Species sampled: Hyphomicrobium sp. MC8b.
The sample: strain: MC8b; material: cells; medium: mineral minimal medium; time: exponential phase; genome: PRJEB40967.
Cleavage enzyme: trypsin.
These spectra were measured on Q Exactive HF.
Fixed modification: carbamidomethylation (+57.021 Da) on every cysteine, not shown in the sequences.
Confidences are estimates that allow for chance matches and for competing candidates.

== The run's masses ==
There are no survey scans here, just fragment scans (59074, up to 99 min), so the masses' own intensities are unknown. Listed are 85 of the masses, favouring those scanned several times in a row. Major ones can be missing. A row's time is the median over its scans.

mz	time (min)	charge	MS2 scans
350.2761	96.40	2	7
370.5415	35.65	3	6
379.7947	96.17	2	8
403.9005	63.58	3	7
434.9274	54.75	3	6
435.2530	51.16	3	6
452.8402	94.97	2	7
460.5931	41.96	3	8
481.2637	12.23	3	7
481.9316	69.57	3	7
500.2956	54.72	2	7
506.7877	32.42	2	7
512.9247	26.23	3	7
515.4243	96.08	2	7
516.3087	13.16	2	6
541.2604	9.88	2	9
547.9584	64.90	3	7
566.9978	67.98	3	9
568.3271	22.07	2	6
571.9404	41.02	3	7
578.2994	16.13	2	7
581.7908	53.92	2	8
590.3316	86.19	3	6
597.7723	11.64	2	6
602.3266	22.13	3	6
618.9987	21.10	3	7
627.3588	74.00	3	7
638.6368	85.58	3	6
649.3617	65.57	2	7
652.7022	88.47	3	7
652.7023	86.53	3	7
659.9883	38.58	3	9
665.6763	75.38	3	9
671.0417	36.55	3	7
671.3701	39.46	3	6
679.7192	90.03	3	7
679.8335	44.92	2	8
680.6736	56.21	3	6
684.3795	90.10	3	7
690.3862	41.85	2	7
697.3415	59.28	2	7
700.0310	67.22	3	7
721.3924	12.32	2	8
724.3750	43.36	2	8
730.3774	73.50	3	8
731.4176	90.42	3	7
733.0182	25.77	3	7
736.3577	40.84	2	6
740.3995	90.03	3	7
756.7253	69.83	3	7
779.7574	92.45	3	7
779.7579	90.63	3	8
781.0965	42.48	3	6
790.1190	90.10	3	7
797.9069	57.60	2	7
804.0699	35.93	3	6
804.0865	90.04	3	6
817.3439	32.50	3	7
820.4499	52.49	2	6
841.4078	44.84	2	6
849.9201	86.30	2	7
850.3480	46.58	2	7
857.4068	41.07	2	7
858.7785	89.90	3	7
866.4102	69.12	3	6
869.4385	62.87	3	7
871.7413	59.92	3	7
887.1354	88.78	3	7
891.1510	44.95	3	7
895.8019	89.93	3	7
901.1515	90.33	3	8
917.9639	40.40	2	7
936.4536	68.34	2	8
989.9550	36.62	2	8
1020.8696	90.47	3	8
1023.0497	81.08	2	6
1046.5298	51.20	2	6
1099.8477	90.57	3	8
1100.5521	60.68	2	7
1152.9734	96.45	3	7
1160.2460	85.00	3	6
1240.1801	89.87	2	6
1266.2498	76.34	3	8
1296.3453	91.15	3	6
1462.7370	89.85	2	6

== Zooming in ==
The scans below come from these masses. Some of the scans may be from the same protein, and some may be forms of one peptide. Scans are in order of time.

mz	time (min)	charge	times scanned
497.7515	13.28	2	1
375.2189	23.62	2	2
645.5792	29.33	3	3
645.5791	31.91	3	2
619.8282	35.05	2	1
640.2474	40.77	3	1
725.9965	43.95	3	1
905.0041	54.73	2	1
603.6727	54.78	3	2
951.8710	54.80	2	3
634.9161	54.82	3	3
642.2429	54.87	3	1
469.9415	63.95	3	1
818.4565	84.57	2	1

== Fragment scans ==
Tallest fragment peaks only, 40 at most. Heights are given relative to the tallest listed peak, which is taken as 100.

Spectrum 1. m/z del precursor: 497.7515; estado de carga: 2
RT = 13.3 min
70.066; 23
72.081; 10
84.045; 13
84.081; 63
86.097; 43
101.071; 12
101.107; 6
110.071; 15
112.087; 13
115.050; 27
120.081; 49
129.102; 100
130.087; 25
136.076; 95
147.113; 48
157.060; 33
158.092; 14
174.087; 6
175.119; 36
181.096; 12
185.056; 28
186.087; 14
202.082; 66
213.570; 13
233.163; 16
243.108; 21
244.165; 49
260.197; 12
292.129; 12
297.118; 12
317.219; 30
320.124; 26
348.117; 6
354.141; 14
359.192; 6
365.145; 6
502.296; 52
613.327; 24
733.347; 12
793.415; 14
Proposed sequence: SNYQGQGLK (firm, 99%)
Protein: dCTP deaminase (SAMN04488557_0044, A0A1I7MTN8, Hyphomicrobium facile)
Labelled peaks:
- Imm-Q-NH3, 84.045
- Imm-K-NH3, 84.081
- Imm-L/I, 86.097
- Imm-Q, 101.071
- Imm-K, 101.107
- y1-H2O, 129.102
- y1-NH3, 130.087
- Imm-Y, 136.076
- y1, 147.113
- internal QG-CO, 158.092
- a2, 174.087
- b2-NH3, 185.056
- internal QG, 186.087
- b2, 202.082
- internal GQG, 243.108
- y2, 260.197
- internal YQ, 292.129
- y3, 317.219
- b3-NH3, 348.117
- b3, 365.145
- y5, 502.296
- y6-NH3, 613.327
- y7, 793.415

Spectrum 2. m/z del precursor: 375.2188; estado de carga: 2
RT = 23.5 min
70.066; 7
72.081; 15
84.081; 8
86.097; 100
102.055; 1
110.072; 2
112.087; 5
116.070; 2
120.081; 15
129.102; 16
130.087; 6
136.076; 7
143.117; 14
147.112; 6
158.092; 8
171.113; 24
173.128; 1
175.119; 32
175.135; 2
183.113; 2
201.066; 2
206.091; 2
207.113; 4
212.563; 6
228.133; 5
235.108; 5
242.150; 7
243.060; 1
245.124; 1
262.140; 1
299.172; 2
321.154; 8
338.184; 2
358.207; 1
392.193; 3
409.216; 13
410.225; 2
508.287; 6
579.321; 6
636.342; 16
Proposed sequence: LGAVAYR (firm, 99%)
Protein: dCTP deaminase (SAMN04488557_0044, A0A1I7MTN8, Hyphomicrobium facile)
Labelled peaks:
- Imm-V, 72.081
- Imm-L/I, 86.097
- Imm-R-NH3, 112.087
- Imm-Y, 136.076
- a2, 143.117
- y1-NH3, 158.092
- b2, 171.113
- y1, 175.119
- internal AY-CO, 207.113
- internal GAV, 228.133
- internal AY, 235.108
- b3, 242.150
- internal GAVA, 299.172
- y2-NH3, 321.154
- y2, 338.184
- y3-NH3, 392.193
- y3, 409.216
- y4, 508.287
- y5, 579.321
- y6, 636.342

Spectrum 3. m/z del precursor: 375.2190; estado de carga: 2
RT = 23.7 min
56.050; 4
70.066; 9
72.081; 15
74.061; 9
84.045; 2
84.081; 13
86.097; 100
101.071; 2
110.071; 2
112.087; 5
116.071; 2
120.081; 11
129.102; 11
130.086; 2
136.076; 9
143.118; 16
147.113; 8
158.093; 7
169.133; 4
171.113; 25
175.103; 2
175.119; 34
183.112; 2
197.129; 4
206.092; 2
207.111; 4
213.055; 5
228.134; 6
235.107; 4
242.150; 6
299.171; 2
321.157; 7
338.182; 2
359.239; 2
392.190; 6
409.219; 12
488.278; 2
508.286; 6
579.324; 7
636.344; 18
Same precursor as scan 2 and at about the same time. Recurring here: that scan's b2, b3, y1, y2, y3, y4, y5 and y6.
Proposed sequence: LGAVAYR (firm, 99%)
Protein: dCTP deaminase (SAMN04488557_0044, A0A1I7MTN8, Hyphomicrobium facile)
Labelled peaks:
- Imm-V, 72.081
- Imm-L/I, 86.097
- Imm-R-NH3, 112.087
- Imm-Y, 136.076
- a2, 143.118
- y1-NH3, 158.093
- b2, 171.113
- y1, 175.119
- internal AY-CO, 207.111
- internal GAV, 228.134
- internal AY, 235.107
- b3, 242.150
- internal GAVA, 299.171
- y2-NH3, 321.157
- y2, 338.182
- y3-NH3, 392.190
- y3, 409.219
- y4, 508.286
- y5, 579.324
- y6, 636.344

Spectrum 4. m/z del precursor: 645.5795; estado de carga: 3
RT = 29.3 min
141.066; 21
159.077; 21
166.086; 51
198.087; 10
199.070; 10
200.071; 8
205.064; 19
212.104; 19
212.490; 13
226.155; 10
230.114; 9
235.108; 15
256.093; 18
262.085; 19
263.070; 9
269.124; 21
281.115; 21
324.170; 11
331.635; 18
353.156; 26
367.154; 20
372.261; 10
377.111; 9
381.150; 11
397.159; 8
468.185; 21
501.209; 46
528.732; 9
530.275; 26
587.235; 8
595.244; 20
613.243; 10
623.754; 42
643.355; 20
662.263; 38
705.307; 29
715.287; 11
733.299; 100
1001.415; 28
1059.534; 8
Proposed sequence: DAGHSHGAPGGGMGGM(ox)GGM(ox)DF (good, 90%)
Labelled peaks:
- a2, 159.077
- y1, 166.086
- internal GM(ox), 205.064
- internal PGG, 212.104
- internal GGM(ox), 262.085
- internal M(ox)D, 263.070
- internal PGGG, 269.124
- y2, 281.115
- b7 2+, 331.635
- a4, 353.156
- b8 2+, 367.154
- internal GGM(ox)D, 377.111
- b4, 381.150
- b5, 468.185
- b12 2+, 501.209
- b6-H2O, 587.235
- b14 2+, 595.244
- b15 2+, 623.754
- b7, 662.263
- a8, 705.307
- b8-H2O, 715.287
- b8, 733.299
- b12, 1001.415

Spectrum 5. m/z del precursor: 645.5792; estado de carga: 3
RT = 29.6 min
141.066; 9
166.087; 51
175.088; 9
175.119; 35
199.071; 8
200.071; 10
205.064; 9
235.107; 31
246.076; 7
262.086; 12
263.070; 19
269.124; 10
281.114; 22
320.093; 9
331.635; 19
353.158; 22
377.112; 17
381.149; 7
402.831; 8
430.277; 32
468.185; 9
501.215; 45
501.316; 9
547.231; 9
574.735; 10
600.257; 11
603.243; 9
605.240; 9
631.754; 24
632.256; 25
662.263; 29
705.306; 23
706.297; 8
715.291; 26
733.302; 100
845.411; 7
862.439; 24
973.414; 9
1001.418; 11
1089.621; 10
Same precursor as scan 4 and at about the same time. A modification may sit on another residue here, which would move the fragments between the two sites. Shared peaks include scan 4's b5, b7, b7 2+, b8, b12, b12 2+, y1 and y2.
Proposed sequence: DAGHSHGAPGGGM(ox)GGM(ox)GGMDF (fair, 65%) / DAGHSHGAPGGGM(ox)GGMGGM(ox)DF (speculative, 35%)
Labelled peaks for the leading candidate:
- y1, 166.087
- internal GM(ox), 205.064
- internal GGM(ox), 262.086
- internal PGGG, 269.124
- y2, 281.114
- b7 2+, 331.635
- a4, 353.158
- b4, 381.149
- b5, 468.185
- b12 2+, 501.215
- b13 2+, 574.735
- b14 2+, 603.243
- b6, 605.240
- b15 2+, 631.754
- b15 2+ 13C, 632.256
- b7, 662.263
- a8, 705.306
- b8-H2O, 715.291
- b8, 733.302
- b12, 1001.418

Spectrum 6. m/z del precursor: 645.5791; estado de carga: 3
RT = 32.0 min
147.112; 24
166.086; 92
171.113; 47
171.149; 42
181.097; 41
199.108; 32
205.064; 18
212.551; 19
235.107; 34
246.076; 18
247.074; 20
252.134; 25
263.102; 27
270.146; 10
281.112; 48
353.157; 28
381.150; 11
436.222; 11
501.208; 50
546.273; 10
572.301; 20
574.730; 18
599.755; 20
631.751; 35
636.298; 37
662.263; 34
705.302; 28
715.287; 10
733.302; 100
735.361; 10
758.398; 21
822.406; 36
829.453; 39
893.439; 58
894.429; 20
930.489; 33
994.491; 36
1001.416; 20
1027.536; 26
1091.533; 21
Same precursor as scan 4, but 3 min later. A modification may sit on another residue here, which would move the fragments between the two sites. The peaks in common include scan 4's b4, b7, b8, b12, b12 2+, y1 and y2.
Proposed sequence: DAGHSHGAPGGGM(ox)GGM(ox)GGMDF (tentative, 55%) / DAGHSHGAPGGGM(ox)GGMGGM(ox)DF (speculative, 35%)
Labelled peaks for the leading candidate:
- y1, 166.086
- y2-H2O, 263.102
- y2, 281.112
- a4, 353.157
- b4, 381.150
- b12 2+, 501.208
- b13 2+, 574.730
- b15 2+, 631.751
- b7, 662.263
- a8, 705.302
- b8-H2O, 715.287
- b8, 733.302
- b12, 1001.416

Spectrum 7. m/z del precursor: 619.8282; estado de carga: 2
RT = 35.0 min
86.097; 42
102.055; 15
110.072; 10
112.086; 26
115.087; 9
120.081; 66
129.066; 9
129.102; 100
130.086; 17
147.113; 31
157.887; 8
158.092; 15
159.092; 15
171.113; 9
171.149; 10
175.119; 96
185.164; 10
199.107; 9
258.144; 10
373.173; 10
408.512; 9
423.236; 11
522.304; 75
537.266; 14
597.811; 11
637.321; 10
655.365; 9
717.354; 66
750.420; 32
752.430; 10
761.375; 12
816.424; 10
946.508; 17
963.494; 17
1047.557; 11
Proposed sequence: SSTGRLDVFTR (firm, 99%)
Protein: dCTP deaminase (SAMN04488557_0044, A0A1I7MTN8, Hyphomicrobium facile)
Labelled peaks:
- Imm-L/I, 86.097
- Imm-R-NH3, 112.086
- Imm-F, 120.081
- y1-NH3, 158.092
- y1, 175.119
- y3, 423.236
- y4, 522.304
- b7, 717.354
- y6, 750.420
- b8, 816.424
- y8-NH3, 946.508
- b9, 963.494
- y9-NH3, 1047.557

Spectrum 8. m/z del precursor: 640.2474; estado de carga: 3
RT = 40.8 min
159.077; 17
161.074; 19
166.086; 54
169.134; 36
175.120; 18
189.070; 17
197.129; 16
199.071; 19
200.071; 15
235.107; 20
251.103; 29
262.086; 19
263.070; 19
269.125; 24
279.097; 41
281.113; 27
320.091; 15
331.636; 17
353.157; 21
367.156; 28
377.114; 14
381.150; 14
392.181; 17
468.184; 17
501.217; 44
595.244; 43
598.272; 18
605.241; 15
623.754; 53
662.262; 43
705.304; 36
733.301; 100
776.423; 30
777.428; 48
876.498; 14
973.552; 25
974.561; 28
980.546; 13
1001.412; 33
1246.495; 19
Against scan 4, the neutral mass is about 16.00 Da lighter. The peaks in common include that scan's b8, b8 2+, b12, b12 2+, b14 2+, b15 2+, y1 and y2.
Proposed sequence: DAGHSHGAPGGGMGGM(ox)GGMDF (tentative, 60%) / DAGHSHGAPGGGMGGMGGM(ox)DF (tentative, 40%)
Labelled peaks for the leading candidate:
- a2, 159.077
- internal GM-CO, 161.074
- y1, 166.086
- internal GM, 189.070
- internal GGM(ox), 262.086
- internal PGGG, 269.125
- y2, 281.113
- b7 2+, 331.636
- a4, 353.157
- b8 2+, 367.156
- b4, 381.150
- b5, 468.184
- b12 2+, 501.217
- b14 2+, 595.244
- b6, 605.241
- b15 2+, 623.754
- b7, 662.262
- a8, 705.304
- b8, 733.301
- b12, 1001.412
- b15, 1246.495

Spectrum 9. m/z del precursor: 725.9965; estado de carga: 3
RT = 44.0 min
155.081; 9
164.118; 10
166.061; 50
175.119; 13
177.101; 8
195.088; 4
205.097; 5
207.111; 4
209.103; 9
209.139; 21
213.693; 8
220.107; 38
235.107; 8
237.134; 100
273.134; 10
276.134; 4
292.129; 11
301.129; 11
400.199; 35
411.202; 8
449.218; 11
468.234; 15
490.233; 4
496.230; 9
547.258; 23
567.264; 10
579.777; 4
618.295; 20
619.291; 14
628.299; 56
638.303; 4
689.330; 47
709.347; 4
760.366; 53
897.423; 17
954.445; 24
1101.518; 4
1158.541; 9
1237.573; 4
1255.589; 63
Proposed sequence: VHYAGFMDPGFGHAAAGGNGSR (firm, 99%)
Protein: dCTP deaminase (SAMN04488557_0044, A0A1I7MTN8, Hyphomicrobium facile)
Labelled peaks:
- internal PG, 155.081
- y1, 175.119
- internal GF-CO, 177.101
- internal GH, 195.088
- internal GF, 205.097
- internal YA-CO, 207.111
- internal HA, 209.103
- a2, 209.139
- internal YA, 235.107
- b2, 237.134
- internal HY-CO, 273.134
- internal AGF, 276.134
- internal YAG, 292.129
- internal HY, 301.129
- b3, 400.199
- y10 2+, 449.218
- y5, 490.233
- internal PGFGH, 496.230
- y6, 547.258
- internal PGFGHA, 567.264
- y13 2+, 579.777
- y7, 618.295
- y14-H2O 2+, 619.291
- y14 2+, 628.299
- y8, 689.330
- y9, 760.366
- y10, 897.423
- y11, 954.445
- y12, 1101.518
- y13, 1158.541
- y14-H2O, 1237.573
- y14, 1255.589

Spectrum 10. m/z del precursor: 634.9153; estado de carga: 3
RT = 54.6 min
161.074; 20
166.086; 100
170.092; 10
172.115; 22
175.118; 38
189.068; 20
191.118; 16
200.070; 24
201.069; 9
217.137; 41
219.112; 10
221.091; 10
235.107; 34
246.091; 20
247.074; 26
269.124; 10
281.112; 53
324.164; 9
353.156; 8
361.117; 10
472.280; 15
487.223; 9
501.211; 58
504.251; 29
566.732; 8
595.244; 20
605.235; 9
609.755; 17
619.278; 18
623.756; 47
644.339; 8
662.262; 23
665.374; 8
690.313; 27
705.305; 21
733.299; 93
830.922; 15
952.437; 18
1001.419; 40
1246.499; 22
Against scan 4, the neutral mass is about 31.99 Da lighter. The peaks in common include scan 4's b7, b8, b12, b12 2+, b14 2+, b15 2+, y1 and y2.
Proposed sequence: DAGHSHGAPGGGMGGMGGMDF (good, 90%)
Labelled peaks:
- internal GM-CO, 161.074
- y1, 166.086
- internal GM, 189.068
- internal GGM, 246.091
- internal MD, 247.074
- internal PGGG, 269.124
- y2, 281.112
- internal AGHS, 353.156
- internal GGMD, 361.117
- b12 2+, 501.211
- b13 2+, 566.732
- b14 2+, 595.244
- b6, 605.235
- b15 2+, 623.756
- b7, 662.262
- a8, 705.305
- b8, 733.299
- b12, 1001.419
- b15, 1246.499

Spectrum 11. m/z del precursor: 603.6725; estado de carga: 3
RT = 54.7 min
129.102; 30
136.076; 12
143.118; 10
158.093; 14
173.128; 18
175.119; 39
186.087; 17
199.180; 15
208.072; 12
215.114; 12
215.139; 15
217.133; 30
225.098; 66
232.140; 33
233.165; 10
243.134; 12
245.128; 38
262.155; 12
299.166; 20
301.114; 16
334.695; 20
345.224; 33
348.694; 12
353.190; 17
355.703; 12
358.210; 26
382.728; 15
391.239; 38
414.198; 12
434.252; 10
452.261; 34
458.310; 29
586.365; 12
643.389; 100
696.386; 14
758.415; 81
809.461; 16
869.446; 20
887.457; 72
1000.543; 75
Proposed sequence: SHKVPFILEDGQIIGR (firm, 99%)
Protein: dCTP deaminase (SAMN04488557_0044, A0A1I7MTN8, Hyphomicrobium facile)
Labelled peaks:
- y1-NH3, 158.093
- y1, 175.119
- internal GQ, 186.087
- y2-NH3, 215.114
- internal LE-CO, 215.139
- internal PF-CO, 217.133
- b2, 225.098
- y2, 232.140
- internal LE, 243.134
- internal PF, 245.128
- internal DGQ, 301.114
- y3, 345.224
- b6 2+, 348.694
- b3, 353.190
- internal PFI, 358.210
- internal DGQI, 414.198
- b4-H2O, 434.252
- b4, 452.261
- y4, 458.310
- y5, 586.365
- y6, 643.389
- b6, 696.386
- y7, 758.415
- b7, 809.461
- y8-H2O, 869.446
- y8, 887.457
- y9, 1000.543

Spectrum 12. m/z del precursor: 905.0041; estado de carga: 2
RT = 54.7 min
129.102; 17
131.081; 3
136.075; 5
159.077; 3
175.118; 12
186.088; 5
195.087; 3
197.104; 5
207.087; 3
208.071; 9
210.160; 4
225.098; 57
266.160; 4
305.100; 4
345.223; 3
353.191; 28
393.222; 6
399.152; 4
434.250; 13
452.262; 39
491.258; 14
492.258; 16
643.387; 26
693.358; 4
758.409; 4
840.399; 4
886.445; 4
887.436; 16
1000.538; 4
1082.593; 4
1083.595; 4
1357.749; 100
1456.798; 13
The same neutral mass as scan 11, at another charge and at about the same time. Shared peaks include scan 11's b2, b3, b4, y1, y3, y6, y7 and y9.
Proposed sequence: SHKVPFILEDGQIIGR (firm, 99%)
Protein: dCTP deaminase (SAMN04488557_0044, A0A1I7MTN8, Hyphomicrobium facile)
Labelled peaks:
- y1, 175.118
- internal GQ, 186.088
- a2, 197.104
- b2-H2O, 207.087
- b2, 225.098
- internal HK, 266.160
- y3, 345.223
- b3, 353.191
- b4-H2O, 434.250
- b4, 452.262
- y9-NH3 2+, 492.258
- y6, 643.387
- y7, 758.409
- y9, 1000.538
- y12, 1357.749
- y13, 1456.798

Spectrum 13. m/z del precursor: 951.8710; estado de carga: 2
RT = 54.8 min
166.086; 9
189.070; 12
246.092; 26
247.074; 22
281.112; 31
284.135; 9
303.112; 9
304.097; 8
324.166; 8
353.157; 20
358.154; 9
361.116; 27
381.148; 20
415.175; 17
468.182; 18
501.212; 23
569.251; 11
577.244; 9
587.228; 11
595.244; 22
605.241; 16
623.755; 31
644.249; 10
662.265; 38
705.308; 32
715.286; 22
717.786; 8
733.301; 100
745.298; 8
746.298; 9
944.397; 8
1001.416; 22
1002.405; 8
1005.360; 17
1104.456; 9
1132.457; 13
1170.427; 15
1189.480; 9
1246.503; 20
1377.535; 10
Same neutral mass as scan 10, in a different charge state and at about the same time. Recurring here: that scan's b8, b12, b12 2+, b14 2+, b15, b15 2+, y1 and y2.
Proposed sequence: DAGHSHGAPGGGMGGMGGMDF (firm, 99%)
Labelled peaks:
- y1, 166.086
- internal GM, 189.070
- internal GGM, 246.092
- internal MD, 247.074
- y2, 281.112
- internal GGGM, 303.112
- internal GMD, 304.097
- a4, 353.157
- internal GGMD, 361.116
- b4, 381.148
- b5, 468.182
- b12 2+, 501.212
- a6, 577.244
- b6-H2O, 587.228
- b14 2+, 595.244
- b6, 605.241
- b15 2+, 623.755
- b7-H2O, 644.249
- b7, 662.265
- a8, 705.308
- b8-H2O, 715.286
- b17 2+, 717.786
- b8, 733.301
- b18 2+, 746.298
- b11, 944.397
- b12, 1001.416
- a13, 1104.456
- b13, 1132.457
- y13, 1170.427
- b14, 1189.480
- b15, 1246.503
- b16, 1377.535

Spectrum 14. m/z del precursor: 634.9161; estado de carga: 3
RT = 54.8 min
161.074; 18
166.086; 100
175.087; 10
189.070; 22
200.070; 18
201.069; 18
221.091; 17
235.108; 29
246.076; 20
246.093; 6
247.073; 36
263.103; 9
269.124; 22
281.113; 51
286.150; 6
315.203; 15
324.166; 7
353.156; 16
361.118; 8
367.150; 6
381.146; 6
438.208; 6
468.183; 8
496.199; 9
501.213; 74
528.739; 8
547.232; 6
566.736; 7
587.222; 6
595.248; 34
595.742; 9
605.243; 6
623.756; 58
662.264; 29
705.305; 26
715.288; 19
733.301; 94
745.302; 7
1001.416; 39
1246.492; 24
Same neutral mass as scan 13, at another charge and at about the same time. The peaks in common include scan 13's b8, b12, b12 2+, b14 2+, b15, b15 2+, y1 and y2.
Proposed sequence: DAGHSHGAPGGGMGGMGGMDF (firm, 99%)
Labelled peaks:
- internal GM-CO, 161.074
- y1, 166.086
- internal GM, 189.070
- internal GGM, 246.093
- internal MD, 247.073
- y2-H2O, 263.103
- internal PGGG, 269.124
- y2, 281.113
- a4, 353.156
- internal GGMD, 361.118
- b8 2+, 367.150
- b4, 381.146
- b5, 468.183
- b12 2+, 501.213
- b13 2+, 566.736
- b14 2+, 595.248
- b6, 605.243
- b15 2+, 623.756
- b7, 662.264
- a8, 705.305
- b8-H2O, 715.288
- b8, 733.301
- b12, 1001.416
- b15, 1246.492

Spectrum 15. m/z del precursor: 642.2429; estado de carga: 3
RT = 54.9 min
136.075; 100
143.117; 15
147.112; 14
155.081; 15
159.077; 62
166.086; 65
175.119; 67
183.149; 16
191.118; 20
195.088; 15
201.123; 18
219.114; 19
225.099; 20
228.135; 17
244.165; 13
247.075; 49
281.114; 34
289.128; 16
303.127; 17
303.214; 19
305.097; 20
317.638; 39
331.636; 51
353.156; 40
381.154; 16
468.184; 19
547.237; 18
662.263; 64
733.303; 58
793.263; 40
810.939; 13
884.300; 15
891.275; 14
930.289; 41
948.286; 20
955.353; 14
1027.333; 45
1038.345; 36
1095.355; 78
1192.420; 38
Proposed sequence: DAGHSHGAPGGGMGGMGGMDF with a sodium ion in place of a proton (+21.982 Da); the site is not settled (tentative, 40%)
Labelled peaks:
- internal PG, 155.081
- a2, 159.077
- y1, 166.086
- internal GH, 195.088
- internal HS, 225.099
- b6 2+, 303.127
- b7 2+, 331.636
- a4, 353.156
- b4, 381.154
- b5, 468.184
- b7, 662.263
- b8, 733.303
- y8, 793.263
- y11, 1038.345
- y13, 1192.420

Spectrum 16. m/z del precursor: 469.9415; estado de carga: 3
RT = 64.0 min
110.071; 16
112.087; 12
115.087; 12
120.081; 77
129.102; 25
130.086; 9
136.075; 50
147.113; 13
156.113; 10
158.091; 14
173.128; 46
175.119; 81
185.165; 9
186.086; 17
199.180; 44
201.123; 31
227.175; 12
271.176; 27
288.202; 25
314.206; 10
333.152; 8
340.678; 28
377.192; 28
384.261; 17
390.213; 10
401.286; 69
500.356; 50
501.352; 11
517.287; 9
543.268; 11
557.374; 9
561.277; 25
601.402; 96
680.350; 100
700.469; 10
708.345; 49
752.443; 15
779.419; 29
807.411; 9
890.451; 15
Proposed sequence: YGRP(ox)AFVTVLLR (fair, 75%)
Protein: Spermatogenesis-associated protein 20-like TRX domain-containing protein (SAMN04488557_3245, A0A1I7NSK8, Hyphomicrobium facile), if the peptide is right
Labelled peaks:
- Imm-R-NH3, 112.087
- Imm-F, 120.081
- Imm-Y, 136.075
- y1-NH3, 158.091
- internal VT-CO, 173.128
- y1, 175.119
- internal LL-CO, 199.180
- internal VT, 201.123
- internal LL, 227.175
- y2-NH3, 271.176
- y2, 288.202
- internal TVL, 314.206
- b3, 377.192
- y3-NH3, 384.261
- y3, 401.286
- y4, 500.356
- b5-H2O, 543.268
- b5, 561.277
- y5, 601.402
- a6, 680.350
- y6, 700.469
- b6, 708.345
- a7, 779.419
- b7, 807.411
- b8-H2O, 890.451

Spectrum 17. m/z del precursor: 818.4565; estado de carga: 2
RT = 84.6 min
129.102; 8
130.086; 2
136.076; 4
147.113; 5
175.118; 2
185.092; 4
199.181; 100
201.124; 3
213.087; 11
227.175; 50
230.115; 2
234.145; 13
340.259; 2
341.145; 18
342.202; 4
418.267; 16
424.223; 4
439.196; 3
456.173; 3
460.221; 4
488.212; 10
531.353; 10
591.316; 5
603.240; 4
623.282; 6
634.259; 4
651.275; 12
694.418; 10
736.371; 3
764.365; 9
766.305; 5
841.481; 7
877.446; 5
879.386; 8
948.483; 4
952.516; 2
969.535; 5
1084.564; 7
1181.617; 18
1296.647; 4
Proposed sequence: LILDPDQFYILASK (firm, 99%)
Protein: dCTP deaminase (SAMN04488557_0044, A0A1I7MTN8, Hyphomicrobium facile)
Labelled peaks:
- y1-H2O, 129.102
- y1-NH3, 130.086
- Imm-Y, 136.076
- y1, 147.113
- internal DP-CO, 185.092
- a2, 199.181
- internal DP, 213.087
- b2, 227.175
- y2, 234.145
- b3, 340.259
- internal PDQ, 341.145
- internal ILD, 342.202
- y4, 418.267
- internal FYI, 424.223
- internal QFY, 439.196
- internal DPDQ, 456.173
- internal PDQF, 488.212
- y5, 531.353
- y10 2+, 591.316
- internal PDQFY, 651.275
- y6, 694.418
- internal PDQFYI, 764.365
- y7, 841.481
- y8-NH3, 952.516
- y8, 969.535
- y9, 1084.564
- y10, 1181.617
- y11, 1296.647

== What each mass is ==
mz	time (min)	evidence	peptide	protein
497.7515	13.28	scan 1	SNYQGQGLK	dCTP deaminase (A0A1I7MTN8)
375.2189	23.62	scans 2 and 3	LGAVAYR	dCTP deaminase (A0A1I7MTN8)
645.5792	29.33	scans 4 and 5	DAGHSHGAPGGGMGGM(ox)GGM(ox)DF	-
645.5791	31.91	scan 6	DAGHSHGAPGGGM(ox)GGM(ox)GGMDF (site uncertain)	-
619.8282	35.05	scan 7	SSTGRLDVFTR	dCTP deaminase (A0A1I7MTN8)
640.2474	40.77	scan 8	DAGHSHGAPGGGMGGM(ox)GGMDF (site uncertain)	-
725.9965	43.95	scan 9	VHYAGFMDPGFGHAAAGGNGSR	dCTP deaminase (A0A1I7MTN8)
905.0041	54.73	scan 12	SHKVPFILEDGQIIGR	dCTP deaminase (A0A1I7MTN8)
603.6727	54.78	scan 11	SHKVPFILEDGQIIGR	dCTP deaminase (A0A1I7MTN8)
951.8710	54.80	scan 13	DAGHSHGAPGGGMGGMGGMDF	-
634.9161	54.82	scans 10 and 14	DAGHSHGAPGGGMGGMGGMDF	-
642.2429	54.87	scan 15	DAGHSHGAPGGGMGGMGGMDF + a sodium ion in place of a proton (+21.982 Da) (site open) (only a guess)	-
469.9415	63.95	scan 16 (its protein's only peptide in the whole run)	YGRP(ox)AFVTVLLR (uncertain)	Spermatogenesis-associated protein 20-like TRX domain-containing protein (A0A1I7NSK8), if the peptide is right (rests on one peptide)
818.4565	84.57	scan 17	LILDPDQFYILASK	dCTP deaminase (A0A1I7MTN8)

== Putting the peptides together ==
- Scans 1, 2, 3, 7, 9, 11, 12 and 17: 6 peptides of dCTP deaminase (SAMN04488557_0044, A0A1I7MTN8, Hyphomicrobium facile). These scans cover residues 68-74, 135-145, 272-285, 310-331, 338-353 and 373-381 of its 387 residues.